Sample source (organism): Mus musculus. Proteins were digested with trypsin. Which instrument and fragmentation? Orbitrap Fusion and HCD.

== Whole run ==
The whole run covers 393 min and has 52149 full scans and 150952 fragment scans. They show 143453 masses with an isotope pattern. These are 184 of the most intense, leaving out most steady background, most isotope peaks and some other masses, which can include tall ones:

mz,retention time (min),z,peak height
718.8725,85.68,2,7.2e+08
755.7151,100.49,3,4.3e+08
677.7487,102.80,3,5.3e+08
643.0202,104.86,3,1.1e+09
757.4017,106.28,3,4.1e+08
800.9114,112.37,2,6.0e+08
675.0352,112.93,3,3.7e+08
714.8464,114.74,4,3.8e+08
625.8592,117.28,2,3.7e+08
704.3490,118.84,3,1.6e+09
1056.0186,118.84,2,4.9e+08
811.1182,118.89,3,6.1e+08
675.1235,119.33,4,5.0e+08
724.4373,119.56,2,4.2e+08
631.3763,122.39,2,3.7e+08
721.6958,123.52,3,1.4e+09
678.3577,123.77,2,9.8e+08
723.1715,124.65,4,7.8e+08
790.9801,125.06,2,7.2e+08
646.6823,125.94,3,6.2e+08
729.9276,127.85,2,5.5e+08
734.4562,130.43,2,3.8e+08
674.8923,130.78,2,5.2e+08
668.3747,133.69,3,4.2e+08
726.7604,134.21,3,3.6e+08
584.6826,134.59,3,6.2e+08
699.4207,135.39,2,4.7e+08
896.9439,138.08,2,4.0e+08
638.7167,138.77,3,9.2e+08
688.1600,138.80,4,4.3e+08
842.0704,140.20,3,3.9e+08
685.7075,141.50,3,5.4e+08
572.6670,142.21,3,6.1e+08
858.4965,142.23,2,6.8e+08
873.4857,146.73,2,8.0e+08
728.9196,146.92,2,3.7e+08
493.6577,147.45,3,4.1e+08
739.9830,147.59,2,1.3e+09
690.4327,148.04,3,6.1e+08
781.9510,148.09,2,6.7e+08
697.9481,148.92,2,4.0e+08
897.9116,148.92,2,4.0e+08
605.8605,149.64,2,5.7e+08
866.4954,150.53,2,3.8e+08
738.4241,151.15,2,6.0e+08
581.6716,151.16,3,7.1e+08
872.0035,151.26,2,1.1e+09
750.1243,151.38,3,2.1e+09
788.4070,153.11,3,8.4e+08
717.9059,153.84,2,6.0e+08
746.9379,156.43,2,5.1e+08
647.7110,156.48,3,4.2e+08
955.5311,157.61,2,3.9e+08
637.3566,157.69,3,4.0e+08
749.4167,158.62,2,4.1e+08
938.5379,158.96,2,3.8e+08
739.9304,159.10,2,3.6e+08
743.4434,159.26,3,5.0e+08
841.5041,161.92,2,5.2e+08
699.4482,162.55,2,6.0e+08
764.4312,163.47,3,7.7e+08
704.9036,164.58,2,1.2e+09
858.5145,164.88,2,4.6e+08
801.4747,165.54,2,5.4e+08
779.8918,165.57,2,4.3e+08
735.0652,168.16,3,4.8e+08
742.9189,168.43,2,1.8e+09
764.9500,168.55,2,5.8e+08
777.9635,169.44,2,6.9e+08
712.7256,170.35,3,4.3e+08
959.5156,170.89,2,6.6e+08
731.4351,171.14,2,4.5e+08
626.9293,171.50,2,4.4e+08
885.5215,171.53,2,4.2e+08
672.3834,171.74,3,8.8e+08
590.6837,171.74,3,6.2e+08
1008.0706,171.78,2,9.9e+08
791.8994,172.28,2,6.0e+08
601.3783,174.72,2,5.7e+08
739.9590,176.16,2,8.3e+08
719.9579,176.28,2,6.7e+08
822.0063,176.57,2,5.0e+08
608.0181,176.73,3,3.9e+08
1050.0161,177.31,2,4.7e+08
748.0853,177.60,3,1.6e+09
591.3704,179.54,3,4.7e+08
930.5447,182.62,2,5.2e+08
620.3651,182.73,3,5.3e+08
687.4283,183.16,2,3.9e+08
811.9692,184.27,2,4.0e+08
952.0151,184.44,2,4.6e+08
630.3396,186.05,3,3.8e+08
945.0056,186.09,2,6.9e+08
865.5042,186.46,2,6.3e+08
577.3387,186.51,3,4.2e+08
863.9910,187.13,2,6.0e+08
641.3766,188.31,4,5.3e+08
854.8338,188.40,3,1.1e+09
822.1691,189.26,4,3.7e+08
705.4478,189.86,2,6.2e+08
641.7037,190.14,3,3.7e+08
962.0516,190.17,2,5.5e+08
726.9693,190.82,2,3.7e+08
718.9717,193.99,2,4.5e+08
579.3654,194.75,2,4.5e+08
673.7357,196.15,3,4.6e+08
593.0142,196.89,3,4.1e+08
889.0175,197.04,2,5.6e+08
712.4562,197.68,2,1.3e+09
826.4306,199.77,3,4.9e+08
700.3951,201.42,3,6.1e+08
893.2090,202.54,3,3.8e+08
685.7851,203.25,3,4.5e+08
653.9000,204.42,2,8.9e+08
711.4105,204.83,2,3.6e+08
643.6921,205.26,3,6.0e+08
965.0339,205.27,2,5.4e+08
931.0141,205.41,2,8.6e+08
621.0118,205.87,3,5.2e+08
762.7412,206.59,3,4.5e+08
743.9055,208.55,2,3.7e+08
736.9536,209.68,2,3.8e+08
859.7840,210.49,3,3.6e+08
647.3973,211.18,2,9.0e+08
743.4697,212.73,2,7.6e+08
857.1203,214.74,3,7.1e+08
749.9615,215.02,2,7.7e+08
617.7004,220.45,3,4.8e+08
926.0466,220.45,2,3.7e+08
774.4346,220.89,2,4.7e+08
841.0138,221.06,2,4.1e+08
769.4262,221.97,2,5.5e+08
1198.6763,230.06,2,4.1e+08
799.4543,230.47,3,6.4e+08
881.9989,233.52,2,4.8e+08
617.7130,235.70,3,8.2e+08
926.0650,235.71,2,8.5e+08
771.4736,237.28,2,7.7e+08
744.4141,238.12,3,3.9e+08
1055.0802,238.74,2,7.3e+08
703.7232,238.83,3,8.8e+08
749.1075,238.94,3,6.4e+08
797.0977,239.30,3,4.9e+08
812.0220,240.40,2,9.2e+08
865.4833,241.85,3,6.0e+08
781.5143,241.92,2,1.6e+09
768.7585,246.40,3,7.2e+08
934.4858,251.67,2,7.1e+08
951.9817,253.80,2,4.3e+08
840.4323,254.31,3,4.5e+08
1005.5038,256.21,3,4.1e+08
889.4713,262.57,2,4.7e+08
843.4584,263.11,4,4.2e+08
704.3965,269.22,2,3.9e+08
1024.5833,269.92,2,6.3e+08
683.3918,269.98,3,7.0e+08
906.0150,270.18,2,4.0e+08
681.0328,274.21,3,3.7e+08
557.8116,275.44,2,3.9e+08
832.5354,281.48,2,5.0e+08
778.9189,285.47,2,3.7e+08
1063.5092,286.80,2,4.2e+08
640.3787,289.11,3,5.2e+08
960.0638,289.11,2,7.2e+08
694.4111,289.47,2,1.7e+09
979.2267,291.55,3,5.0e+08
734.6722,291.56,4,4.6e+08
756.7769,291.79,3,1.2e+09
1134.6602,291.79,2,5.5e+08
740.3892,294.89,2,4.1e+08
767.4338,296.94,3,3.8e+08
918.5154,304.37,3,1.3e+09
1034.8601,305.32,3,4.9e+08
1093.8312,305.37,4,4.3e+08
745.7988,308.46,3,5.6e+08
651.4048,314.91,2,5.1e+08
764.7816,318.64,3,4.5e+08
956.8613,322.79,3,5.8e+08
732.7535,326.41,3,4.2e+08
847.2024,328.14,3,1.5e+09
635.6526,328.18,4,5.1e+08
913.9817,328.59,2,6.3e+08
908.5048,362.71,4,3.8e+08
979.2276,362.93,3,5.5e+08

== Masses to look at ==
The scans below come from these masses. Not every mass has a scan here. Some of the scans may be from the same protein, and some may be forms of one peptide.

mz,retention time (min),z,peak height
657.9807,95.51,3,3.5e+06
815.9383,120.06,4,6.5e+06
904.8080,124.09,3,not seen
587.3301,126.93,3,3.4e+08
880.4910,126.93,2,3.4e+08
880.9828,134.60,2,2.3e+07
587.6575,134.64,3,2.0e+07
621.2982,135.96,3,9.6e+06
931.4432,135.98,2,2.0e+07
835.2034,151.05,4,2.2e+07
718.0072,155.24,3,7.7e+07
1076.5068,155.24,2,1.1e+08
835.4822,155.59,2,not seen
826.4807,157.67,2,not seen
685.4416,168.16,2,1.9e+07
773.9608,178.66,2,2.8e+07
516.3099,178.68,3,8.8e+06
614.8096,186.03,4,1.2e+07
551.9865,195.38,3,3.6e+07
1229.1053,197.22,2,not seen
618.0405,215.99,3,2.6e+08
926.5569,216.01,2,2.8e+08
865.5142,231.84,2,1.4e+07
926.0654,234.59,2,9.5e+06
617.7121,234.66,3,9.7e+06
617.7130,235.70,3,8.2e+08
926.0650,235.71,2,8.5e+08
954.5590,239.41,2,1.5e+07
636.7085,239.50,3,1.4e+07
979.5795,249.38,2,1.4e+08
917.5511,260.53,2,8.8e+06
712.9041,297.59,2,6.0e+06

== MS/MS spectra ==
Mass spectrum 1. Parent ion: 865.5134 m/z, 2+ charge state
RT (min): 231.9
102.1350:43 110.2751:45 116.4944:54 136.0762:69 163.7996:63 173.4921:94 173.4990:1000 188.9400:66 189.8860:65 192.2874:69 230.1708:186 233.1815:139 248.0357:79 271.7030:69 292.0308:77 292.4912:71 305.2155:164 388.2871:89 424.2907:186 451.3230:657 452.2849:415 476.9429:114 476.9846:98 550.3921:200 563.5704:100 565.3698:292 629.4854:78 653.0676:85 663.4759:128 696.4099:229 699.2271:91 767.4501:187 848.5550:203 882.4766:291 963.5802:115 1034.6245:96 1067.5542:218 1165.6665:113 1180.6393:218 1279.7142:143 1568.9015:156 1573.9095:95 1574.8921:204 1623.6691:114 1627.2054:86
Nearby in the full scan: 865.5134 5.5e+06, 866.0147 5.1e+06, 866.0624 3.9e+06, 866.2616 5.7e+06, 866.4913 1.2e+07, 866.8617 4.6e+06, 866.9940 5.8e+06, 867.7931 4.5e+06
Fragment assignments: no assignments
Interpretation: unassigned

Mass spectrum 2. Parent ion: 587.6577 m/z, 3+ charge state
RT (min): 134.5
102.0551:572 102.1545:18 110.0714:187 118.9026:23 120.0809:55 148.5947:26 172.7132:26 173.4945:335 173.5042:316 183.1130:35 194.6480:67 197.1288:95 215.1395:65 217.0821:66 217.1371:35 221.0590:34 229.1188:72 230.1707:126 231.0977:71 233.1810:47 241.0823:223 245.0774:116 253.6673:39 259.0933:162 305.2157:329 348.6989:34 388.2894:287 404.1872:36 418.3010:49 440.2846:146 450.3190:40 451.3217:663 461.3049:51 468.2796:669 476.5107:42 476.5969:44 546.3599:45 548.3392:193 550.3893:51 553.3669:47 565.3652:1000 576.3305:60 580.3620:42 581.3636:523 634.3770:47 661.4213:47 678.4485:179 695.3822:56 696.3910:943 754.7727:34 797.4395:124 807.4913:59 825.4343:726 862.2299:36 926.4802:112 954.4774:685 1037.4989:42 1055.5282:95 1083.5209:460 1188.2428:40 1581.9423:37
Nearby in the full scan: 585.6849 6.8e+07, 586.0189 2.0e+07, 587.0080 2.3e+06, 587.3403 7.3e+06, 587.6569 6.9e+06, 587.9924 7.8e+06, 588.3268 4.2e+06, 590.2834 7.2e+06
Fragment assignments: 451.3217 is y1+ +K[TMTpro], 565.3652 is y2+ +N, 678.4485 is y3+ +L, 807.4913 is y4+ +E, 468.2796 is b1+ +[TMTpro]-Y, 581.3636 is b2+ +I, 696.3910 is b3+ +D, 825.4343 is b4+ +Q[Deamidated], 954.4774 is b5+ +E, 1083.5209 is b6+ +E, 548.3392 is y2-NH3+, 661.4213 is y3-NH3+, 440.2846 is a1+, 553.3669 is a2+, 797.4395 is a4+, 926.4802 is a5+, 1055.5282 is a6+, 217.0821 is DQ[Deamidated]-CO internal, 229.1188 is ID internal, 231.0977 is Q[Deamidated]E-CO internal, 241.0823 is Q[Deamidated]E-H2O internal, 245.0774 is DQ[Deamidated] internal, 259.0933 is Q[Deamidated]E internal, 102.0551 is Imm-E, 305.2157 is whole tag
Interpretation: [TMTpro]-YIDQ[Deamidated]EELNK[TMTpro] (very high, 99%)
Source protein: Heat shock protein HSP 90-beta (Hsp90ab1, P11499) (or a close relative)

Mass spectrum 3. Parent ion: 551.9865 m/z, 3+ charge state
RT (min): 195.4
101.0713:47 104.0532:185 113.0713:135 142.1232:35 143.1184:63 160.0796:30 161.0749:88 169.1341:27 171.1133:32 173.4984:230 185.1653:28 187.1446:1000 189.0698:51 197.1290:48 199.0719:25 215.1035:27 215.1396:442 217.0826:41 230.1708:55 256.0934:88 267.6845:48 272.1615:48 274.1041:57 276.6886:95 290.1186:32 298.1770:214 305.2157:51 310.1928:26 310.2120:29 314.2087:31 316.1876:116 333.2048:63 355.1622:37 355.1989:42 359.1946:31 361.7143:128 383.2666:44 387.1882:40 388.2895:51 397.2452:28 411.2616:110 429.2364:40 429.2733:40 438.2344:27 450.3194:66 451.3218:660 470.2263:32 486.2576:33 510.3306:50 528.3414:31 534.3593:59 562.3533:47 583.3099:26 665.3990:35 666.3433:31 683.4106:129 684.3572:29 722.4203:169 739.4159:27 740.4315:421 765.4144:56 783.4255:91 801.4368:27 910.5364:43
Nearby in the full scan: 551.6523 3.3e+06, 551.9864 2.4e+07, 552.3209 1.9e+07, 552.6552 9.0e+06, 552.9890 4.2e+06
Fragment assignments: 451.3218 is y1+ +K[TMTpro], 276.6886 is y2++ +T, 683.4106 is y3+ +M, 740.4315 is y4+ +G, 910.5364 is y6+ +GI, 215.1396 is b2+ +TL, 316.1876 is b3+ +T, 429.2733 is b4+ +I, 528.3414 is b5+ +V, 801.4368 is b8+ +DTG, 534.3593 is y2-H2O+, 267.6845 is y2-H2O++, 665.3990 is y3-H2O+, 333.2048 is y3-H2O++, 722.4203 is y4-H2O+, 361.7143 is y4-H2O++, 197.1290 is b2-H2O+, 298.1770 is b3-H2O+, 411.2616 is b4-H2O+, 510.3306 is b5-H2O+, 783.4255 is b8-H2O+, 187.1446 is a2+, 143.1184 is GI-CO internal, 161.0749 is GM-CO internal, 171.1133 is GI internal, 189.0698 is GM internal, 199.0719 is DT-H2O internal, 215.1035 is VD internal, 217.0826 is DT internal, 256.0934 is DTG-H2O internal, 272.1615 is TGI internal, 274.1041 is DTG internal, 290.1186 is GMT internal, 314.2087 is TIV internal, 387.1882 is DTGI internal, 429.2364 is TIVD internal, 104.0532 is Imm-M, 305.2157 is whole tag
Interpretation: TLTIVDTGIGMTK[TMTpro] (low, 50%) / TLTLVDTGIGMTK[TMTpro] (low, 50%)
Mass alone cannot separate the I and L versions.
Source protein: Heat shock protein HSP 90-beta (Hsp90ab1, P11499) (or a close relative)

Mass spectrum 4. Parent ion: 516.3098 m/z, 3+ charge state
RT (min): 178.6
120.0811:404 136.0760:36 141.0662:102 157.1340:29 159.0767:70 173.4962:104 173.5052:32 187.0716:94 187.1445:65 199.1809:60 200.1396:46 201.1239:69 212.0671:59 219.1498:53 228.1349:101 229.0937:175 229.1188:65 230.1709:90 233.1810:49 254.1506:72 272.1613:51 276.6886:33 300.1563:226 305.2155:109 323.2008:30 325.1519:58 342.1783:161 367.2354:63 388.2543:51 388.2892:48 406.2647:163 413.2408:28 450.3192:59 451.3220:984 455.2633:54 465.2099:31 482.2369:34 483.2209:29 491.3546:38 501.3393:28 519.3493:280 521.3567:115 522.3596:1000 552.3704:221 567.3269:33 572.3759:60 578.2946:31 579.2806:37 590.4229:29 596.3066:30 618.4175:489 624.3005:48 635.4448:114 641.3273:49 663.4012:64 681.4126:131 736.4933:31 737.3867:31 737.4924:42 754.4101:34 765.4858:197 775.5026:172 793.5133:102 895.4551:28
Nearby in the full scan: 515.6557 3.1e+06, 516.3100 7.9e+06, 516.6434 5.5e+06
Fragment assignments: 451.3220 is y1+ +K[TMTpro], 522.3596 is y2+ +A, 635.4448 is y3+ +I, 736.4933 is y4+ +T, 793.5133 is y5+ +G, 187.0716 is b2+ +AD, 300.1563 is b3+ +L, 413.2408 is b4+ +I, 641.3273 is b6+ +NN, 754.4101 is b7+ +L, 618.4175 is y3-NH3+, 775.5026 is y5-H2O+, 388.2543 is y5-H2O++, 624.3005 is b6-NH3+, 737.3867 is b7-NH3+, 895.4551 is b9-NH3+, 159.0767 is a2+, 272.1613 is a3+, 200.1396 is IN-CO internal, 201.1239 is DL-CO internal, 228.1349 is IN internal, 229.0937 is NN internal, 229.1188 is DL internal, 342.1783 is INN internal, 455.2633 is LINN internal, 305.2155 is whole tag
Interpretation: ADLINNLGTIAK[TMTpro] (very high, 99%)
Source protein: Heat shock protein HSP 90-beta (Hsp90ab1, P11499) (or a close relative)

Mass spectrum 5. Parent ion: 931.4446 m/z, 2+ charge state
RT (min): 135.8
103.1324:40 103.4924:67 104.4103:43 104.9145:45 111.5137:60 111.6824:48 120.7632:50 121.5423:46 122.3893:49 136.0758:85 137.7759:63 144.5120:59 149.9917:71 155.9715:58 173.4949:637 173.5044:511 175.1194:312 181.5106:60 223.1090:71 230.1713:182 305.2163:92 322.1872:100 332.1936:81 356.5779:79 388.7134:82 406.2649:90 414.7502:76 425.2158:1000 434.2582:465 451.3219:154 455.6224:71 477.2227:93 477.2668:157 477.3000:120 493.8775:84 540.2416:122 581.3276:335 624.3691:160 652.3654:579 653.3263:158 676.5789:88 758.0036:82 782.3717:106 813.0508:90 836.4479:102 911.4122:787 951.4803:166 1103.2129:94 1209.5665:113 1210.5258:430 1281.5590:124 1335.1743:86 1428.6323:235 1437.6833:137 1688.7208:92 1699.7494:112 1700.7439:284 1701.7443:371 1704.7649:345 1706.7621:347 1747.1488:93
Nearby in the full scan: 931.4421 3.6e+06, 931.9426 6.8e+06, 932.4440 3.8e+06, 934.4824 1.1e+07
Fragment assignments: 175.1194 is y1+ +R, 425.2158 is y3+ +SY, 540.2416 is y4+ +D, 653.3263 is y5+ +L, 782.3717 is y6+ +E, 911.4122 is y7+ +E, 1210.5258 is y10+ +PSD, 1281.5590 is y11+ +A, 1428.6323 is y12+ +F, 434.2582 is b1+ +[TMTpro]-E, 581.3276 is b2+ +F, 652.3654 is b3+ +A, 836.4479 is b5+ +PS, 951.4803 is b6+ +D, 1209.5665 is b8+ +EE, 1437.6833 is b10+ +LD, 406.2649 is a1+, 624.3691 is a3+, 136.0758 is Imm-Y, 305.2163 is whole tag
Interpretation: [TMTpro]-EFAPSDEELDSYR (very high, 99%)
Source protein: Sperm-associated antigen 7 (Spag7, Q7TNE3)

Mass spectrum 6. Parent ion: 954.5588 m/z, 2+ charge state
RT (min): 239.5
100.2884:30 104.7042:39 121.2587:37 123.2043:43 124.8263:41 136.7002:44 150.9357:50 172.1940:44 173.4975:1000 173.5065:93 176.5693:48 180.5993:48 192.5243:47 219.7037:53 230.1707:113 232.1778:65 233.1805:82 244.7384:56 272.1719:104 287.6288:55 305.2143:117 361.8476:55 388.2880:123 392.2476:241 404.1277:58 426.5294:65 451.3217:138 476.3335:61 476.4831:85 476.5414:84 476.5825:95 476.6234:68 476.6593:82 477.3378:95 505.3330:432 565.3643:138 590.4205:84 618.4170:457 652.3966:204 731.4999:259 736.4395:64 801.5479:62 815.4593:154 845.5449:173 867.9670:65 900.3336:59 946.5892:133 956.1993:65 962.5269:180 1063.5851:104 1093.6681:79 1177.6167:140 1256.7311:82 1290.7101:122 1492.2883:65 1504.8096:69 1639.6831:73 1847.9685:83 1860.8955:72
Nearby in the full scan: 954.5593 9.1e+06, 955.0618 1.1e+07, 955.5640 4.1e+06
Fragment assignments: 451.3217 is y1+ +K[TMTpro], 565.3643 is y2+ +N, 652.3966 is y3+ +S, 815.4593 is y4+ +Y, 962.5269 is y5+ +F, 1063.5851 is y6+ +T, 1177.6167 is y7+ +N, 1290.7101 is y8+ +I, 392.2476 is b1+ +[TMTpro]-S, 505.3330 is b2+ +L, 618.4170 is b3+ +I, 731.4999 is b4+ +I, 845.5449 is b5+ +N, 946.5892 is b6+ +T, 1093.6681 is b7+ +F, 1256.7311 is b8+ +Y, 477.3378 is a2+, 590.4205 is a3+, 305.2143 is whole tag
Interpretation: [TMTpro]-SLIINTFYSNK[TMTpro] (very high, 99%)
Source protein: Heat shock protein HSP 90-beta (Hsp90ab1, P11499) (or a close relative)

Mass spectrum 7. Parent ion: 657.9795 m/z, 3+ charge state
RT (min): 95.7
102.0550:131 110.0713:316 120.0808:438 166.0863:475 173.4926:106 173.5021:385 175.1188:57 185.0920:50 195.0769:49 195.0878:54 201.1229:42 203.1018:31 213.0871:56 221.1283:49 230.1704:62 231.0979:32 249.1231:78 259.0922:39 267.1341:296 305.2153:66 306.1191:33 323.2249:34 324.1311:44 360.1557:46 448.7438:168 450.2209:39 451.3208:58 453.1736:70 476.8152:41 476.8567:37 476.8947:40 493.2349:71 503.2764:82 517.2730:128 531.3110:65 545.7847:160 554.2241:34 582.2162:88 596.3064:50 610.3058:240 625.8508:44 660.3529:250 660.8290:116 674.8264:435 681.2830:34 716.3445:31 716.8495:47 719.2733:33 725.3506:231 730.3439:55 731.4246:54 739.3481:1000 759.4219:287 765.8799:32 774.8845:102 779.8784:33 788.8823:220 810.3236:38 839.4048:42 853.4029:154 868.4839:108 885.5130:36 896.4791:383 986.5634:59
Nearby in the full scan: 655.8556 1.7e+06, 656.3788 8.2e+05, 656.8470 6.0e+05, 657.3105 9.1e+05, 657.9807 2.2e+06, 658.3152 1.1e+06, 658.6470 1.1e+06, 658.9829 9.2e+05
Fragment assignments: 166.0863 is y1+ +F, 267.1341 is y2+ +T, 531.3110 is b2+ +[TMTpro]-PE, 660.3529 is b3+ +E, 759.4219 is b4+ +V, 896.4791 is b5+ +H, 448.7438 is b5++, 517.2730 is b6++ +H, 545.7847 is b7++ +G, 610.3058 is b8++ +E, 674.8264 is b9++ +E, 739.3481 is b10++ +E, 788.8823 is b11++ +V, 853.4029 is b12++ +E, 249.1231 is y2-H2O+, 730.3439 is b10-H2O++, 779.8784 is b11-H2O++, 731.4246 is a4+, 868.4839 is a5+, 195.0878 is HG internal, 203.1018 is ET-CO internal, 213.0871 is ET-H2O internal, 231.0979 is ET internal, 259.0922 is EE internal, 306.1191 is HGE-H2O internal, 324.1311 is HGE internal, 453.1736 is HGEE internal, 102.0550 is Imm-E, 110.0713 is Imm-H, 120.0808 is Imm-F, 305.2153 is whole tag
Interpretation: [TMTpro]-PEEVHHGEEEVETF (very high, 99%)
Source protein: Heat shock protein HSP 90-beta (Hsp90ab1, P11499)

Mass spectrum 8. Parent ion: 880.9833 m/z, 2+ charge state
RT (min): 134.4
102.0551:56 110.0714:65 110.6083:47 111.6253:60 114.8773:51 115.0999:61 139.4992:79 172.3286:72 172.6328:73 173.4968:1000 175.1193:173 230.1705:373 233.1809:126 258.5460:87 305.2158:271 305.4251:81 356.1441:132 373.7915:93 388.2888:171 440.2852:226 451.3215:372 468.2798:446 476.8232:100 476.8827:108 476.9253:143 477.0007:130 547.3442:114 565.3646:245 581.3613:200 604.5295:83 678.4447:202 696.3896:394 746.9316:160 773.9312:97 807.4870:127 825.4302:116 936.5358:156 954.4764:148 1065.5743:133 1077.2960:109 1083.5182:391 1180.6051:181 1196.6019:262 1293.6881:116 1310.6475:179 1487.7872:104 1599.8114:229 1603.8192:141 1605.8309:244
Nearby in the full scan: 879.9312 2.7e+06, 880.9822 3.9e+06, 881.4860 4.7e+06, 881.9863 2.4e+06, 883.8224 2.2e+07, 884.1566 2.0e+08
The same neutral mass as scan 2, at another charge and at about the same time. Recurring here: that scan's b3+, b4+, b5+, b6+, y1+, y2+, y3+ and y4+.
Fragment assignments: 451.3215 is y1+ +K[TMTpro], 565.3646 is y2+ +N, 678.4447 is y3+ +L, 807.4870 is y4+ +E, 936.5358 is y5+ +E, 1065.5743 is y6+ +Q[Deamidated], 1180.6051 is y7+ +D, 1293.6881 is y8+ +I, 468.2798 is b1+ +[TMTpro]-Y, 581.3613 is b2+ +I, 696.3896 is b3+ +D, 825.4302 is b4+ +Q[Deamidated], 954.4764 is b5+ +E, 1083.5182 is b6+ +E, 1196.6019 is b7+ +L, 1310.6475 is b8+ +N, 440.2852 is a1+, 102.0551 is Imm-E, 305.2158 is whole tag
Interpretation: [TMTpro]-YIDQ[Deamidated]EELNK[TMTpro] (very high, 99%)
Source protein: Heat shock protein HSP 90-beta (Hsp90ab1, P11499) (or a close relative)

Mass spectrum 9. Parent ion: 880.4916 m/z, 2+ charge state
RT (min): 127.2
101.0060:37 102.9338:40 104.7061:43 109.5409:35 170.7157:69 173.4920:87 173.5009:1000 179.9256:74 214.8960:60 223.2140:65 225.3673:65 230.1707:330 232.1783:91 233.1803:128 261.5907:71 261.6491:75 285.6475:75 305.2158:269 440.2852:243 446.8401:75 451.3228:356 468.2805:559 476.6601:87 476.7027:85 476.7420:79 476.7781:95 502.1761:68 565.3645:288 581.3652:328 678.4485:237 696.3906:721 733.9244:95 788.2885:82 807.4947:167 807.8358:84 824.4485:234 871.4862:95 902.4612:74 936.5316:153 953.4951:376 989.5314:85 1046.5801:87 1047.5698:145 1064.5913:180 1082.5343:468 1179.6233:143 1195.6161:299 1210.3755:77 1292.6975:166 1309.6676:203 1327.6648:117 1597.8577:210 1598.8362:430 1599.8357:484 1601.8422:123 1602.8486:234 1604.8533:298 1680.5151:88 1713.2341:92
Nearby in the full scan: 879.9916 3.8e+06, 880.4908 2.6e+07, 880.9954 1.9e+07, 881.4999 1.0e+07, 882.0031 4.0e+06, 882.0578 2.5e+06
Relative to scan 2, the neutral mass is about 0.98 Da lighter. Shared peaks include scan 2's b1+, b2+, b3+, y1+, y2+, y3+ and y4+. Shifted by that mass: that scan's b4+ to 824.4485, b5+ to 953.4951, b6+ to 1082.5343.
Fragment assignments: 451.3228 is y1+ +K[TMTpro], 565.3645 is y2+ +N, 678.4485 is y3+ +L, 807.4947 is y4+ +E, 936.5316 is y5+ +E, 1064.5913 is y6+ +Q, 1179.6233 is y7+ +D, 1292.6975 is y8+ +I, 468.2805 is b1+ +[TMTpro]-Y, 581.3652 is b2+ +I, 696.3906 is b3+ +D, 824.4485 is b4+ +Q, 953.4951 is b5+ +E, 1082.5343 is b6+ +E, 1195.6161 is b7+ +L, 1309.6676 is b8+ +N, 1046.5801 is y6-H2O+, 1047.5698 is y6-NH3+, 440.2852 is a1+, 871.4862 is precursor-H2O++, 502.1761 is DQEE internal, 305.2158 is whole tag
Interpretation: [TMTpro]-YIDQEELNK[TMTpro] (very high, 99%)
Source protein: Heat shock protein HSP 90-beta (Hsp90ab1, P11499) (or a close relative)

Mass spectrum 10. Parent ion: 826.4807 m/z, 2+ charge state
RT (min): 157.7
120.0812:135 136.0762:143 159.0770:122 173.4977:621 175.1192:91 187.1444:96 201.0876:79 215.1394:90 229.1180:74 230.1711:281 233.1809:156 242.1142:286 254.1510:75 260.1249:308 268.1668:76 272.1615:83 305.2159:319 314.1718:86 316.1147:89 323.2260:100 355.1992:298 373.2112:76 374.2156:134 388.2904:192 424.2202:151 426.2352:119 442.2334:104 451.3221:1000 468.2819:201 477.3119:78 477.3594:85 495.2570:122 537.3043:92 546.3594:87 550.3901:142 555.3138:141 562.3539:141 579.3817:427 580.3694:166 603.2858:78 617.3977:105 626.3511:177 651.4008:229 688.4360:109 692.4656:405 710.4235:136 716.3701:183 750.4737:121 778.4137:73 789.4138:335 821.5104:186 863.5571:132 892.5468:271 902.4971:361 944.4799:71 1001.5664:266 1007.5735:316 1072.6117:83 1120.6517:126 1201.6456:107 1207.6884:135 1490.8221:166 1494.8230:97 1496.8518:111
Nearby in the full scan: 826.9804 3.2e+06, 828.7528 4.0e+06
Fragment assignments: 451.3221 is y1+ +K[TMTpro], 580.3694 is y2+ +E, 651.4008 is y3+ +A, 750.4737 is y4+ +V, 863.5571 is y5+ +L, 468.2819 is b1+ +[TMTpro]-Y, 555.3138 is b2+ +S, 626.3511 is b3+ +A, 789.4138 is b4+ +Y, 902.4971 is b5+ +L, 1001.5664 is b6+ +V, 1072.6117 is b7+ +A, 1201.6456 is b8+ +E, 562.3539 is y2-H2O+, 537.3043 is b2-H2O+, 136.0762 is Imm-Y, 305.2159 is whole tag
Interpretation: [TMTpro]-YSAYLVAEK[TMTpro] (very high, 99%)
Source protein: Heat shock protein HSP 90-beta (Hsp90ab1, P11499) (or a close relative)

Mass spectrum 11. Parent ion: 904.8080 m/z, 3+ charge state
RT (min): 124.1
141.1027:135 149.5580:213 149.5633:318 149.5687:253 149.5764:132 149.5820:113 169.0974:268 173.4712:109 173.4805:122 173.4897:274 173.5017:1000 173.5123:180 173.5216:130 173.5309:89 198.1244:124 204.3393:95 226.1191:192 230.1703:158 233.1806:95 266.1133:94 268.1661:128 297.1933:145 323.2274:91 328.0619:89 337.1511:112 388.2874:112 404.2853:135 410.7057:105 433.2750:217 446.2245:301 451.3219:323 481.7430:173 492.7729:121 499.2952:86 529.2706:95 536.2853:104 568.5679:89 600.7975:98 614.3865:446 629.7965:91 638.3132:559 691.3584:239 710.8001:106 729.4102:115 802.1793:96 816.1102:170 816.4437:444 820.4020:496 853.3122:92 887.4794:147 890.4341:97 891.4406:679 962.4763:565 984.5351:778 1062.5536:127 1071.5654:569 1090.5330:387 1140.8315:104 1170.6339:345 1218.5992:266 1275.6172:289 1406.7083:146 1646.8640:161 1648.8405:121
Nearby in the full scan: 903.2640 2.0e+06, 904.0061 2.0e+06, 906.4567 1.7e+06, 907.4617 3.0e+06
Fragment assignments: 451.3219 is y1+ +K[TMTpro], 614.3865 is y2+ +Y, 729.4102 is y3+ +D, 816.4437 is y4+ +S, 887.4794 is y5+ +A, 984.5351 is y6+ +P, 492.7729 is y6++, 1071.5654 is y7+ +S, 536.2853 is y7++, 1170.6339 is y8+ +V, 433.2750 is b1+ +[TMTpro]-Q, 691.3584 is b3+ +EE, 820.4020 is b4+ +E, 891.4406 is b5+ +A, 962.4763 is b6+ +A, 1090.5330 is b7+ +Q, 1218.5992 is b8+ +Q, 1275.6172 is b9+ +G, 141.1027 is PA-CO internal, 169.0974 is PA internal, 226.1191 is GPA internal, 268.1661 is PAV internal
Interpretation: [TMTpro]-QEEEAAQQGPAVVSPASDYK[TMTpro] (very high, 99%)
Source protein: Sperm-associated antigen 7 (Spag7, Q7TNE3)

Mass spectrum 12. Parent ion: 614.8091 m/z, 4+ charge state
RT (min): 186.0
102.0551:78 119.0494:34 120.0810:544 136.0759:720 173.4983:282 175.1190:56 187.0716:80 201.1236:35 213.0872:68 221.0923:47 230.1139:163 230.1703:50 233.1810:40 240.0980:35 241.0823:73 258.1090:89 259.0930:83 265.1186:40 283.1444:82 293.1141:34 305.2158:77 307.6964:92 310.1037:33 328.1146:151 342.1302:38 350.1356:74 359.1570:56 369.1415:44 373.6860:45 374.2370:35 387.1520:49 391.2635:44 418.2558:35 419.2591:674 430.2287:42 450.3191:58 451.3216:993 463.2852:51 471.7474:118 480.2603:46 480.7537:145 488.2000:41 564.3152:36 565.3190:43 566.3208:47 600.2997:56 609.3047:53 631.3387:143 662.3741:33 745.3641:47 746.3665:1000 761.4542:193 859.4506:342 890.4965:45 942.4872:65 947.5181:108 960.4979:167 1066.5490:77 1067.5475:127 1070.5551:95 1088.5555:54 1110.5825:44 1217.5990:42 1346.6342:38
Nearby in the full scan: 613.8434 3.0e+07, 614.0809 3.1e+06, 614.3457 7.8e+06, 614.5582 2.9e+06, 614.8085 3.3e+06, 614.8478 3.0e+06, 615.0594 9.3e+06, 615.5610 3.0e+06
Fragment assignments: 451.3216 is y1+ +K[TMTpro], 307.6964 is y2++ +Y, 761.4542 is y3+ +F, 890.4965 is y4+ +E, 947.5181 is y5+ +G, 1110.5825 is y6+ +Y, 419.2591 is b1+ +[TMTpro]-N, 631.3387 is b3+ +PD, 746.3665 is b4+ +D, 859.4506 is b5+ +I, 960.4979 is b6+ +T, 1088.5555 is b7+ +Q, 1217.5990 is b8+ +E, 1346.6342 is b9+ +E, 942.4872 is b6-H2O+, 1070.5551 is b7-H2O+, 391.2635 is a1+, 187.0716 is GE internal, 213.0872 is PD internal, 221.0923 is YG internal, 230.1139 is TQ internal, 240.0980 is QE-H2O internal, 241.0823 is EE-H2O internal, 258.1090 is QE internal, 259.0930 is EE internal, 265.1186 is EY-CO internal, 293.1141 is EY internal, 328.1146 is PDD internal, 350.1356 is EYG internal, 359.1570 is TQE internal, 369.1415 is QEE-H2O internal, 387.1520 is QEE internal, 488.2000 is TQEE internal, 102.0551 is Imm-E, 120.0810 is Imm-F, 136.0759 is Imm-Y, 305.2158 is whole tag
Interpretation: [TMTpro]-NPDDITQEEYGEFYK[TMTpro] (very high, 99%)
Source protein: Heat shock protein HSP 90-beta (Hsp90ab1, P11499)

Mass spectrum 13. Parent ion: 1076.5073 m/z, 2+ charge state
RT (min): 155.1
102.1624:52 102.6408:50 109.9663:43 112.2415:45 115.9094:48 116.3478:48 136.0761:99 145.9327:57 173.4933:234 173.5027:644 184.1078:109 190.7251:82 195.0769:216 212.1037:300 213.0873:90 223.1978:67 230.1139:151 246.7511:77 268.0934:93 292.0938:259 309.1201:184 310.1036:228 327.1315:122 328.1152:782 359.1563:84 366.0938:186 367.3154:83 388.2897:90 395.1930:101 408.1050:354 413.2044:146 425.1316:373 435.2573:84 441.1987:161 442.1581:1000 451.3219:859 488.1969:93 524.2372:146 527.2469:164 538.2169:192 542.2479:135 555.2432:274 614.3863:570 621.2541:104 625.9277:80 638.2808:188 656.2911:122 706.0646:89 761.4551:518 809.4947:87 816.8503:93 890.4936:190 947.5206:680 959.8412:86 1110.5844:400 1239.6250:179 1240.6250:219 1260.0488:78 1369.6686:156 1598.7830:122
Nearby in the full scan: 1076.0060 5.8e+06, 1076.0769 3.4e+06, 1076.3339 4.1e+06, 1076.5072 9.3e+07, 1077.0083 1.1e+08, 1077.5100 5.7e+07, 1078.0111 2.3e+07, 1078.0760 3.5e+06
Relative to scan 12, the neutral mass is about 304.21 Da lighter. Recurring here: that scan's y1+, y3+, y4+, y5+ and y6+. Shifted by that mass: that scan's b3+ to 327.1315, b4+ to 442.1581, b5+ to 555.2432, b6+ to 656.2911.
Fragment assignments: 451.3219 is y1+ +K[TMTpro], 614.3863 is y2+ +Y, 761.4551 is y3+ +F, 890.4936 is y4+ +E, 947.5206 is y5+ +G, 1110.5844 is y6+ +Y, 1239.6250 is y7+ +E, 212.1037 is b2+ +NP, 327.1315 is b3+ +D, 442.1581 is b4+ +D, 555.2432 is b5+ +I, 656.2911 is b6+ +T, 195.0769 is b2-NH3+, 309.1201 is b3-H2O+, 310.1036 is b3-NH3+, 425.1316 is b4-NH3+, 538.2169 is b5-NH3+, 638.2808 is b6-H2O+, 184.1078 is a2+, 527.2469 is a5+, 213.0873 is PD internal, 230.1139 is TQ internal, 328.1152 is PDD internal, 359.1563 is TQE internal, 441.1987 is PDDI internal, 542.2479 is PDDIT internal, 136.0761 is Imm-Y, 1240.6250 is y7+ iso1
Interpretation: NPDDITQEEYGEFYK[TMTpro] (very high, 99%)
Source protein: Heat shock protein HSP 90-beta (Hsp90ab1, P11499)

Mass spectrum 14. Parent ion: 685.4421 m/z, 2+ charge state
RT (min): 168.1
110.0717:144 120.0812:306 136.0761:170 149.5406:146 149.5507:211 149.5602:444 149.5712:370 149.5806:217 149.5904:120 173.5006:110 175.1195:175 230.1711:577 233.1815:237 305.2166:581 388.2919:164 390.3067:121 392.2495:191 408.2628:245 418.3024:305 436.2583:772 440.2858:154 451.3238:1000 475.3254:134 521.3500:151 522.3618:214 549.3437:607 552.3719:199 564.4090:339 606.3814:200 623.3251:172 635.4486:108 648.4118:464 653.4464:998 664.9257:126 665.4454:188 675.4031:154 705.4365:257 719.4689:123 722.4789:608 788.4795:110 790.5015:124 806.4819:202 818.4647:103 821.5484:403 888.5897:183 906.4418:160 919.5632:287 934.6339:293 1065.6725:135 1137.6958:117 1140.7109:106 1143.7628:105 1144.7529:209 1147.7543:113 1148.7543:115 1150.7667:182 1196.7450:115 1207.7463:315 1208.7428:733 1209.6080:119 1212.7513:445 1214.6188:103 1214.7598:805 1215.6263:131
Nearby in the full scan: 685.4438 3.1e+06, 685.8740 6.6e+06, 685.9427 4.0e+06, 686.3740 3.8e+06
Fragment assignments: 451.3238 is y1+ +K[TMTpro], 564.4090 is y2+ +L, 722.4789 is y4+ +GT, 821.5484 is y5+ +V, 934.6339 is y6+ +I, 436.2583 is b1+ +[TMTpro]-M, 549.3437 is b2+ +I, 648.4118 is b3+ +V, 705.4365 is b4+ +G, 806.4819 is b5+ +T, 919.5632 is b6+ +L, 788.4795 is b5-H2O+, 408.2628 is a1+, 521.3500 is a2+, 305.2166 is whole tag
Interpretation: [TMTpro]-MIVGTLK[TMTpro] (very high, 99%)
Source protein: U6 snRNA-associated Sm-like protein LSm8 (Lsm8, Q6ZWM4)

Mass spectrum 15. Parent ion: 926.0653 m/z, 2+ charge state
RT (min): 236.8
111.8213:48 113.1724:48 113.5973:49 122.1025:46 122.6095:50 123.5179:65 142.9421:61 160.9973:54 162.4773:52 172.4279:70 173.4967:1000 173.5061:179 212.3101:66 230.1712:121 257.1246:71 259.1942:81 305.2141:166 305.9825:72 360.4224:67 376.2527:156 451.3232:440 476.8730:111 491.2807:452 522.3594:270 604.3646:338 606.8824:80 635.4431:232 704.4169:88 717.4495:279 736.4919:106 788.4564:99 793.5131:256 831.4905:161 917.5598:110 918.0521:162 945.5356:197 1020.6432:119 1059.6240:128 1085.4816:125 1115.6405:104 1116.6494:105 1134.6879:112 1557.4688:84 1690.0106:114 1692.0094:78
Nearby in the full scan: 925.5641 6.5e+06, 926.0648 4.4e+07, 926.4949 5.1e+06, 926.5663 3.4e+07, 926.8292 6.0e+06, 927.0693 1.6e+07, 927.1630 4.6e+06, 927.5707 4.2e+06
Relative to scan 4, the neutral mass is about 304.21 Da heavier. The peaks in common include that scan's y1+, y2+, y3+, y4+ and y5+. Moved by the same mass: scan 4's b2+ to 491.2807, b3+ to 604.3646, b4+ to 717.4495, b6+ to 945.5356.
Fragment assignments: 451.3232 is y1+ +K[TMTpro], 522.3594 is y2+ +A, 635.4431 is y3+ +I, 736.4919 is y4+ +T, 793.5131 is y5+ +G, 1020.6432 is y7+ +NL, 1134.6879 is y8+ +N, 376.2527 is b1+ +[TMTpro]-A, 491.2807 is b2+ +D, 604.3646 is b3+ +L, 717.4495 is b4+ +I, 831.4905 is b5+ +N, 945.5356 is b6+ +N, 1115.6405 is b8+ +LG, 917.5598 is precursor-NH3++, 305.2141 is whole tag, 1116.6494 is b8+ iso1
Interpretation: [TMTpro]-ADLINNLGTIAK[TMTpro] (very high, 99%)
Source protein: Heat shock protein HSP 90-beta (Hsp90ab1, P11499) (or a close relative)

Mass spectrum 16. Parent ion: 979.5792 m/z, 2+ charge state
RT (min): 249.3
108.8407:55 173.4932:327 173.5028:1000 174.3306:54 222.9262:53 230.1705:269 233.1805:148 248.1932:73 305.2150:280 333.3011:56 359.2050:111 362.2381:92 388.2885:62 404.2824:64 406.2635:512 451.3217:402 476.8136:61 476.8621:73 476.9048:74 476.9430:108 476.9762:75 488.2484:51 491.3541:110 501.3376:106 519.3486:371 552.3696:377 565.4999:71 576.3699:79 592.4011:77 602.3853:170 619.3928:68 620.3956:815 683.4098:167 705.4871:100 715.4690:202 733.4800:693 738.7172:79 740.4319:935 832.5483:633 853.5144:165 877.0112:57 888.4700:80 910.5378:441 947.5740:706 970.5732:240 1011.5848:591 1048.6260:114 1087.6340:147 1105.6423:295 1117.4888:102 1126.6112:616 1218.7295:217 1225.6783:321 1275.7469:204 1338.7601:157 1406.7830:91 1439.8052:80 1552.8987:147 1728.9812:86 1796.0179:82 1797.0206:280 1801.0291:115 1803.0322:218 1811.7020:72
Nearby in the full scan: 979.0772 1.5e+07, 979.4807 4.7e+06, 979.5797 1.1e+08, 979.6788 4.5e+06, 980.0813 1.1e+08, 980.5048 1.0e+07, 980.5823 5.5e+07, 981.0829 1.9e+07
Fragment assignments: 451.3217 is y1+ +K[TMTpro], 552.3696 is y2+ +T, 683.4098 is y3+ +M, 740.4319 is y4+ +G, 853.5144 is y5+ +I, 910.5378 is y6+ +G, 1011.5848 is y7+ +T, 1126.6112 is y8+ +D, 1225.6783 is y9+ +V, 1338.7601 is y10+ +I, 1439.8052 is y11+ +T, 1552.8987 is y12+ +L, 406.2635 is b1+ +[TMTpro]-T, 519.3486 is b2+ +L, 620.3956 is b3+ +T, 733.4800 is b4+ +I, 832.5483 is b5+ +V, 947.5740 is b6+ +D, 1048.6260 is b7+ +T, 1105.6423 is b8+ +G, 1218.7295 is b9+ +I, 1275.7469 is b10+ +G, 1406.7830 is b11+ +M, 501.3376 is b2-H2O+, 602.3853 is b3-H2O+, 715.4690 is b4-H2O+, 1087.6340 is b8-H2O+, 491.3541 is a2+, 592.4011 is a3+, 705.4871 is a4+, 970.5732 is precursor-H2O++, 305.2150 is whole tag
Interpretation: [TMTpro]-TLTIVDTGIGMTK[TMTpro] (low, 50%) / [TMTpro]-TLTLVDTGIGMTK[TMTpro] (low, 50%)
Mass alone cannot separate the I and L versions.
Source protein: Heat shock protein HSP 90-beta (Hsp90ab1, P11499) (or a close relative)

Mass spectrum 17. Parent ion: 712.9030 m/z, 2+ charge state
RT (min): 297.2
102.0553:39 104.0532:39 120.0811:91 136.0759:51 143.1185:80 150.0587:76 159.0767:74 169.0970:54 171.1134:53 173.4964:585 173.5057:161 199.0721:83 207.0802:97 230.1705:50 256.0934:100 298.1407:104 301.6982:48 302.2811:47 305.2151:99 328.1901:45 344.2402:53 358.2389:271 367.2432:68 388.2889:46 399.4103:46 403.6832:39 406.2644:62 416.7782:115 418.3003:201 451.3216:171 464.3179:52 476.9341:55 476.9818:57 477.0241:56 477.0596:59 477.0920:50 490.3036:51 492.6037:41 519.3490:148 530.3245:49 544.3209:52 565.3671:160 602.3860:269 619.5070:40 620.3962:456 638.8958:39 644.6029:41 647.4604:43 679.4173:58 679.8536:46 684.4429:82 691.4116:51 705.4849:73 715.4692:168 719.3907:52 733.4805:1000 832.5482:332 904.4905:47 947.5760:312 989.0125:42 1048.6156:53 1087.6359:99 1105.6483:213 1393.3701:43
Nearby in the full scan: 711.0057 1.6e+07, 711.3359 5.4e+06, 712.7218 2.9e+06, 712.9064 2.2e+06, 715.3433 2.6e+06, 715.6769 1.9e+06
Fragment assignments: 150.0587 is y1+ +M, 207.0802 is y2+ +G, 406.2644 is b1+ +[TMTpro]-T, 519.3490 is b2+ +L, 620.3962 is b3+ +T, 733.4805 is b4+ +I, 832.5482 is b5+ +V, 947.5760 is b6+ +D, 1048.6156 is b7+ +T, 1105.6483 is b8+ +G, 602.3860 is b3-H2O+, 715.4692 is b4-H2O+, 1087.6359 is b8-H2O+, 705.4849 is a4+, 143.1185 is GI-CO internal, 159.0767 is TG internal, 171.1134 is GI internal, 328.1901 is IVD internal, 104.0532 is Imm-M, 305.2151 is whole tag
Interpretation: [TMTpro]-TLTIVDTGIGM (low, 50%) / [TMTpro]-TLTLVDTGIGM (low, 50%)
Mass alone cannot separate the I and L versions.
Source protein: Heat shock protein HSP 90-beta (Hsp90ab1, P11499) (or a close relative)

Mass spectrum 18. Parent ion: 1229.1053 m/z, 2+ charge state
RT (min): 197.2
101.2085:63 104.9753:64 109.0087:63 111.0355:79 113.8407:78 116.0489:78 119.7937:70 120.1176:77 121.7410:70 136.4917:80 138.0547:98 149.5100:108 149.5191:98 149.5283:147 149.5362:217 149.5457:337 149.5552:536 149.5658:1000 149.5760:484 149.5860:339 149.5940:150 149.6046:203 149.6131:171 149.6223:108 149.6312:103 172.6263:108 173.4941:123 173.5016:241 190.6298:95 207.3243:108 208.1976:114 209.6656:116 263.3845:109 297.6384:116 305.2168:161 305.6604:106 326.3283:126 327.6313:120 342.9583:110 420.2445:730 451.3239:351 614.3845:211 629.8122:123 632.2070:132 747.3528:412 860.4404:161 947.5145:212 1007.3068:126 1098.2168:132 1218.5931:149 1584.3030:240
Against scan 12, this peptide measures about 0.99 Da heavier. Recurring here: that scan's y1+ and y5+. Moved by the same mass: that scan's b1+ to 420.2445, b4+ to 747.3528, b5+ to 860.4404, b8+ to 1218.5931.
Fragment assignments: 451.3239 is y1+ +K[TMTpro], 614.3845 is y2+ +Y, 947.5145 is y5+ +GEF, 420.2445 is b1+ +[TMTpro]-N[Deamidated], 747.3528 is b4+ +PDD, 860.4404 is b5+ +I, 1218.5931 is b8+ +TQE, 305.2168 is whole tag
Interpretation: [TMTpro]-N[Deamidated]PDDITQEEYGEFYK[TMTpro] (very high, 99%)
Source protein: Heat shock protein HSP 90-beta (Hsp90ab1, P11499)

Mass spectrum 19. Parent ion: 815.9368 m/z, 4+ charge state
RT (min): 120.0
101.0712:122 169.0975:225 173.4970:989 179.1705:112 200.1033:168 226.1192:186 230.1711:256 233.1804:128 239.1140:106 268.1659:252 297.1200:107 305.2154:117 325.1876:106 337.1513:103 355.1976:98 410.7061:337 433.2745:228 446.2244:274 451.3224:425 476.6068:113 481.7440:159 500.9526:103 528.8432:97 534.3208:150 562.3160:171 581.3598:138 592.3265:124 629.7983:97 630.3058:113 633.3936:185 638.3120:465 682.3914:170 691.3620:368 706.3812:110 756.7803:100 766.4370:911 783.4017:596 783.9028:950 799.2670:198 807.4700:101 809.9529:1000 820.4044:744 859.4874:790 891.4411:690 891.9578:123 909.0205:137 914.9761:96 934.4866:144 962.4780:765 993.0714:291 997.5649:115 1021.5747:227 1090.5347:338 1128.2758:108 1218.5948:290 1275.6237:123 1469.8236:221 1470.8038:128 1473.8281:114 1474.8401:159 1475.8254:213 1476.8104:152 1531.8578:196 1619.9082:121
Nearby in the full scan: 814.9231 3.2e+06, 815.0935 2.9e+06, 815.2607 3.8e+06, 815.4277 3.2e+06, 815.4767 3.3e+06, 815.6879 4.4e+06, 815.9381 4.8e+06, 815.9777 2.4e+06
Fragment assignments: 451.3224 is y1+ +K[TMTpro], 581.3598 is y4++ +YK[TMTpro]D, 682.3914 is y6++ +SD, 1531.8578 is y8+ +PA, 766.4370 is y8++, 809.9529 is y9++ +S, 859.4874 is y10++ +V, 909.0205 is y11++ +V, 993.0714 is y13++ +PA, 1021.5747 is y14++ +G, 433.2745 is b1+ +[TMTpro]-Q, 562.3160 is b2+ +E, 691.3620 is b3+ +E, 820.4044 is b4+ +E, 891.4411 is b5+ +A, 962.4780 is b6+ +A, 1090.5347 is b7+ +Q, 1218.5948 is b8+ +Q, 1275.6237 is b9+ +G, 534.3208 is a2+, 934.4866 is a6+, 169.0975 is PA internal, 200.1033 is AQ internal, 226.1192 is GPA internal, 268.1659 is PAV internal, 325.1876 is GPAV internal, 355.1976 is VSPA internal, 101.0712 is Imm-Q, 305.2154 is whole tag
Interpretation: [TMTpro]-QEEEAAQQGPAVVSPASDYK[TMTpro]DK[TMTpro] via the M+1 peak (very high, 99%)
Source protein: Sperm-associated antigen 7 (Spag7, Q7TNE3)

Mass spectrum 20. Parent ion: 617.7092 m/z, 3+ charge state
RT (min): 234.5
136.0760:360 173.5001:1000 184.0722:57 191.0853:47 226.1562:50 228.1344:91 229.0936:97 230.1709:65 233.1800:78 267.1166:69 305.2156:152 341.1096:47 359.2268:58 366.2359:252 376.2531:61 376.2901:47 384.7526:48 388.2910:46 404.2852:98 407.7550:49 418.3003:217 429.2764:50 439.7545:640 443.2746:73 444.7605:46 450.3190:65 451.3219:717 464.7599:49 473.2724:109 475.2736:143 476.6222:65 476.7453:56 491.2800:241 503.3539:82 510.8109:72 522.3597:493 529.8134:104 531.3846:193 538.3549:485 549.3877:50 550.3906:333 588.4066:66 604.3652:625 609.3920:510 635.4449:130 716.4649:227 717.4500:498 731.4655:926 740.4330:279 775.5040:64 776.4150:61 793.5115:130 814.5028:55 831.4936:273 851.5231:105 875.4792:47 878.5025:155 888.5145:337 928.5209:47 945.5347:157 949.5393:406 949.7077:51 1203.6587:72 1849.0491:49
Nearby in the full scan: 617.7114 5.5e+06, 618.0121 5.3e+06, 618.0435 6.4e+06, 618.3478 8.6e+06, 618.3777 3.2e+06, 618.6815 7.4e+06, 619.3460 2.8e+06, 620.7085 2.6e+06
Same neutral mass as scan 15, in a different charge state, but 2 min earlier. Recurring here: scan 15's b3+, b4+, b5+, b6+, y1+, y2+, y3+ and y5+.
Fragment assignments: 451.3219 is y1+ +K[TMTpro], 522.3597 is y2+ +A, 635.4449 is y3+ +I, 793.5115 is y5+ +GT, 376.2531 is b1+ +[TMTpro]-A, 491.2800 is b2+ +D, 604.3652 is b3+ +L, 717.4500 is b4+ +I, 831.4936 is b5+ +N, 945.5347 is b6+ +N, 775.5040 is y5-H2O+, 473.2724 is b2-H2O+, 305.2156 is whole tag
Interpretation: [TMTpro]-ADLINNLGTIAK[TMTpro] (very high, 99%)
Source protein: Heat shock protein HSP 90-beta (Hsp90ab1, P11499) (or a close relative)

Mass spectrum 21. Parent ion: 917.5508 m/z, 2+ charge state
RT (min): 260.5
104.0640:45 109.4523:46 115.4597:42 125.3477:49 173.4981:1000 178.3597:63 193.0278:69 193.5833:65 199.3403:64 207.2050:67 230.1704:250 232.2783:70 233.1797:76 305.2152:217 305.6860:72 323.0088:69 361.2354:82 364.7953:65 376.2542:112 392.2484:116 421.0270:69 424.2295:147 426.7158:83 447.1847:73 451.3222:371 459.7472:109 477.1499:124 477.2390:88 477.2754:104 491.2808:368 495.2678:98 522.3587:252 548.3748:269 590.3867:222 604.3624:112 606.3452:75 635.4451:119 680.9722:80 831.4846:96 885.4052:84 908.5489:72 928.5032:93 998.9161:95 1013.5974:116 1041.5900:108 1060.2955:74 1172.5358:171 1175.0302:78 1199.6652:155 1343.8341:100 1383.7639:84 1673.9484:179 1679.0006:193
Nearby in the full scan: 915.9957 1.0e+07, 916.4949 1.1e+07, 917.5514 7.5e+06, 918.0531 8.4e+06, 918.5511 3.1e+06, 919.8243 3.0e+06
Against scan 20, the neutral mass is about 17.02 Da lighter. Shared peaks include scan 20's b1+, b2+, b3+, b5+, y1+, y2+ and y3+. Moved by the same mass: that scan's b6+ to 928.5032.
Fragment assignments: 451.3222 is y1+ +K[TMTpro], 522.3587 is y2+ +A, 635.4451 is y3+ +I, 1343.8341 is y10+, 376.2542 is b1+ +[TMTpro]-A, 491.2808 is b2+ +D, 604.3624 is b3+ +L, 831.4846 is b5+ +IN, 928.5032 is b6+ +N[Ammonia-loss], 1041.5900 is b7+ +L, 1199.6652 is b9+ +GT, 1383.7639 is b11+ +IA, 1013.5974 is a7+, 908.5489 is precursor-H2O++, 305.2152 is whole tag
Interpretation: [TMTpro]-ADLINN[Ammonia-loss]LGTIAK[TMTpro] (moderate, 65%) / [TMTpro]-ADLIN[Ammonia-loss]NLGTIAK[TMTpro] (very low, 5%)
Positional isomers that this scan does not fully resolve.
Source protein: Heat shock protein HSP 90-beta (Hsp90ab1, P11499) (or a close relative), if the peptide is right

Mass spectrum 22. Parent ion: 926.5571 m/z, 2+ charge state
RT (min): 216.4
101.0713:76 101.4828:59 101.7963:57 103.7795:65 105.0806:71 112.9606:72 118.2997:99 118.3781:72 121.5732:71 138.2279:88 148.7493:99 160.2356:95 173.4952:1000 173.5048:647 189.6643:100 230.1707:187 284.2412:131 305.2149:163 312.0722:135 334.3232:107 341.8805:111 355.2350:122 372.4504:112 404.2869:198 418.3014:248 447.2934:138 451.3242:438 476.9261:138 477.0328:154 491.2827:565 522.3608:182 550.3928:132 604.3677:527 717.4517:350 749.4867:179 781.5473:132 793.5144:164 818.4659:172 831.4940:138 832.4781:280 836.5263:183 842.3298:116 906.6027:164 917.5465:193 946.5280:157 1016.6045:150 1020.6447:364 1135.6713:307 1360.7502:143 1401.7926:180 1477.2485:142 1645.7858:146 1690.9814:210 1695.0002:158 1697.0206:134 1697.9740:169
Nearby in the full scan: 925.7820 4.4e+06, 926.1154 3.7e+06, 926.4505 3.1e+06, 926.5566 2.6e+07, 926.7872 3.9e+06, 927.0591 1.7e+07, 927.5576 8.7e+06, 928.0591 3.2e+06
Relative to scan 15, this peptide measures about 0.98 Da heavier. Shared peaks include that scan's b2+, b3+, b4+, y1+, y2+, y5+ and y7+. Moved by the same mass: that scan's b5+ to 832.4781, b6+ to 946.5280, y8+ to 1135.6713.
Fragment assignments: 451.3242 is y1+ +K[TMTpro], 522.3608 is y2+ +A, 793.5144 is y5+ +GTI, 906.6027 is y6+ +L, 1020.6447 is y7+ +N, 1135.6713 is y8+ +N[Deamidated], 491.2827 is b2+ +[TMTpro]-AD, 604.3677 is b3+ +L, 717.4517 is b4+ +I, 832.4781 is b5+ +N[Deamidated], 946.5280 is b6+ +N, 1401.7926 is b11+, 305.2149 is whole tag
Interpretation: [TMTpro]-ADLIN[Deamidated]NLGTIAK[TMTpro] (high, 95%) / [TMTpro]-ADLINN[Deamidated]LGTIAK[TMTpro] (very low, 5%)
Positional isomers that this scan does not fully resolve.
Source protein: Heat shock protein HSP 90-beta (Hsp90ab1, P11499) (or a close relative)

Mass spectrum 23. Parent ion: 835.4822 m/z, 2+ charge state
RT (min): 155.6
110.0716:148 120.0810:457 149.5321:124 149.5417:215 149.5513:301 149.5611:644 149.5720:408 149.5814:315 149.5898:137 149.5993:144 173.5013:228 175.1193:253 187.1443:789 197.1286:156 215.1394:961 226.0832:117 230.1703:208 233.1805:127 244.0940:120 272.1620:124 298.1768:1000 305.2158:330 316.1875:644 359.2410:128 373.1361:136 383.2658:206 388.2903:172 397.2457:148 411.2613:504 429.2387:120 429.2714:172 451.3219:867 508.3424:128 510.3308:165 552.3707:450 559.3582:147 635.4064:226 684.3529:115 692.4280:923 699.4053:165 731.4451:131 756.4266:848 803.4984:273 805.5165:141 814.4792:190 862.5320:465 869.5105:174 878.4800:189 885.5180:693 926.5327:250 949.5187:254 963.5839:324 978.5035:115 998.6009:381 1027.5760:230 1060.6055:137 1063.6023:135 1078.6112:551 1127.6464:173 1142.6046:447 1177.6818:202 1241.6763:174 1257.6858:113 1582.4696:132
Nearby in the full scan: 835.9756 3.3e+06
Fragment assignments: 451.3219 is y1+ +K[TMTpro], 552.3707 is y2+ +T, 699.4053 is y3+ +M[Oxidation], 756.4266 is y4+ +G, 869.5105 is y5+ +I, 926.5327 is y6+ +G, 1027.5760 is y7+ +T, 1142.6046 is y8+ +D, 1241.6763 is y9+ +V, 215.1394 is b2+ +TL, 316.1875 is b3+ +T, 429.2714 is b4+ +I, 635.4064 is y3-CH4SO+, 692.4280 is y4-CH4SO+, 805.5165 is y5-CH4SO+, 862.5320 is y6-CH4SO+, 963.5839 is y7-CH4SO+, 1078.6112 is y8-CH4SO+, 1177.6818 is y9-CH4SO+, 197.1286 is b2-H2O+, 298.1768 is b3-H2O+, 411.2613 is b4-H2O+, 510.3308 is b5-H2O+, 187.1443 is a2+, 272.1620 is TGI internal, 429.2387 is TIVD internal, 305.2158 is whole tag
Interpretation: TLTIVDTGIGM[Oxidation]TK[TMTpro] (low, 45%) / TLTLVDTGIGM[Oxidation]TK[TMTpro] (low, 45%)
Mass alone cannot separate the I and L versions.
Source protein: Heat shock protein HSP 90-beta (Hsp90ab1, P11499) (or a close relative)

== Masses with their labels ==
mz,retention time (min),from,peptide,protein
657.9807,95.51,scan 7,[TMTpro]-PEEVHHGEEEVETF,Hsp90ab1
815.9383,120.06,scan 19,[TMTpro]-QEEEAAQQGPAVVSPASDYK[TMTpro]DK[TMTpro] via the M+1 peak,Spag7
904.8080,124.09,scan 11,[TMTpro]-QEEEAAQQGPAVVSPASDYK[TMTpro],Spag7
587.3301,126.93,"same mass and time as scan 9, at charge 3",[TMTpro]-YIDQEELNK[TMTpro],Hsp90ab1 (or a close relative)
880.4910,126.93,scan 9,[TMTpro]-YIDQEELNK[TMTpro],Hsp90ab1 (or a close relative)
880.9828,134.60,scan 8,[TMTpro]-YIDQ[Deamidated]EELNK[TMTpro],Hsp90ab1 (or a close relative)
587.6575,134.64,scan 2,[TMTpro]-YIDQ[Deamidated]EELNK[TMTpro],Hsp90ab1 (or a close relative)
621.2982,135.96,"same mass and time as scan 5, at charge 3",[TMTpro]-EFAPSDEELDSYR,Spag7
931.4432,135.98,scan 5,[TMTpro]-EFAPSDEELDSYR,Spag7
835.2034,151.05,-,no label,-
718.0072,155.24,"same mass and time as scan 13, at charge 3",NPDDITQEEYGEFYK[TMTpro],Hsp90ab1
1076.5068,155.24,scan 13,NPDDITQEEYGEFYK[TMTpro],Hsp90ab1
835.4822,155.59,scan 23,TLTIVDTGIGM[Oxidation]TK[TMTpro] (I or L uncertain),Hsp90ab1 (or a close relative)
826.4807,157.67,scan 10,[TMTpro]-YSAYLVAEK[TMTpro],Hsp90ab1 (or a close relative)
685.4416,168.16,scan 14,[TMTpro]-MIVGTLK[TMTpro],Lsm8
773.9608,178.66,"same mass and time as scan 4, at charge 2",ADLINNLGTIAK[TMTpro],Hsp90ab1 (or a close relative)
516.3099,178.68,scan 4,ADLINNLGTIAK[TMTpro],Hsp90ab1 (or a close relative)
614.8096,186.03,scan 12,[TMTpro]-NPDDITQEEYGEFYK[TMTpro],Hsp90ab1
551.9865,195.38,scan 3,TLTIVDTGIGMTK[TMTpro] (I or L uncertain),Hsp90ab1 (or a close relative)
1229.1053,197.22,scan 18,[TMTpro]-N[Deamidated]PDDITQEEYGEFYK[TMTpro],Hsp90ab1
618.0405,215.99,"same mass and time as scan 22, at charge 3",[TMTpro]-ADLIN[Deamidated]NLGTIAK[TMTpro] (site uncertain),Hsp90ab1 (or a close relative)
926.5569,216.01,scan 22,[TMTpro]-ADLIN[Deamidated]NLGTIAK[TMTpro] (site uncertain),Hsp90ab1 (or a close relative)
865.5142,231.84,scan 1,no label,-
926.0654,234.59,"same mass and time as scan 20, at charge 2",[TMTpro]-ADLINNLGTIAK[TMTpro],Hsp90ab1 (or a close relative)
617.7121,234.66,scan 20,[TMTpro]-ADLINNLGTIAK[TMTpro],Hsp90ab1 (or a close relative)
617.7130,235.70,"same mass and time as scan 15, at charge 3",[TMTpro]-ADLINNLGTIAK[TMTpro],Hsp90ab1 (or a close relative)
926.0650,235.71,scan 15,[TMTpro]-ADLINNLGTIAK[TMTpro],Hsp90ab1 (or a close relative)
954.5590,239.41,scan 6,[TMTpro]-SLIINTFYSNK[TMTpro],Hsp90ab1 (or a close relative)
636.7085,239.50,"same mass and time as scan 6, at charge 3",[TMTpro]-SLIINTFYSNK[TMTpro],Hsp90ab1 (or a close relative)
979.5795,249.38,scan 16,[TMTpro]-TLTIVDTGIGMTK[TMTpro] (I or L uncertain),Hsp90ab1 (or a close relative)
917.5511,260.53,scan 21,[TMTpro]-ADLINN[Ammonia-loss]LGTIAK[TMTpro] (uncertain),"Hsp90ab1 (or a close relative), if the peptide is right"
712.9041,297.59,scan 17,[TMTpro]-TLTIVDTGIGM (I or L uncertain),Hsp90ab1 (or a close relative)

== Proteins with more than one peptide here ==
- Scans 2, 3, 4, 6, 7, 8, 9, 10, 12, 13, 15, 16, 17, 18, 20, 22 and 23: 8 peptides of Heat shock protein HSP 90-beta (Hsp90ab1, P11499). These scans cover residues 2-15, 26-36, 83-107, 134-142, 276-284 and 292-306 of its 724 residues. 6 of the peptides could also come from a close relative. Scan 21 may belong here too.
- Scans 5, 11 and 19: 3 peptides of Sperm-associated antigen 7 (Spag7, Q7TNE3). These scans cover residues 110-122 and 145-166 of its 227 residues.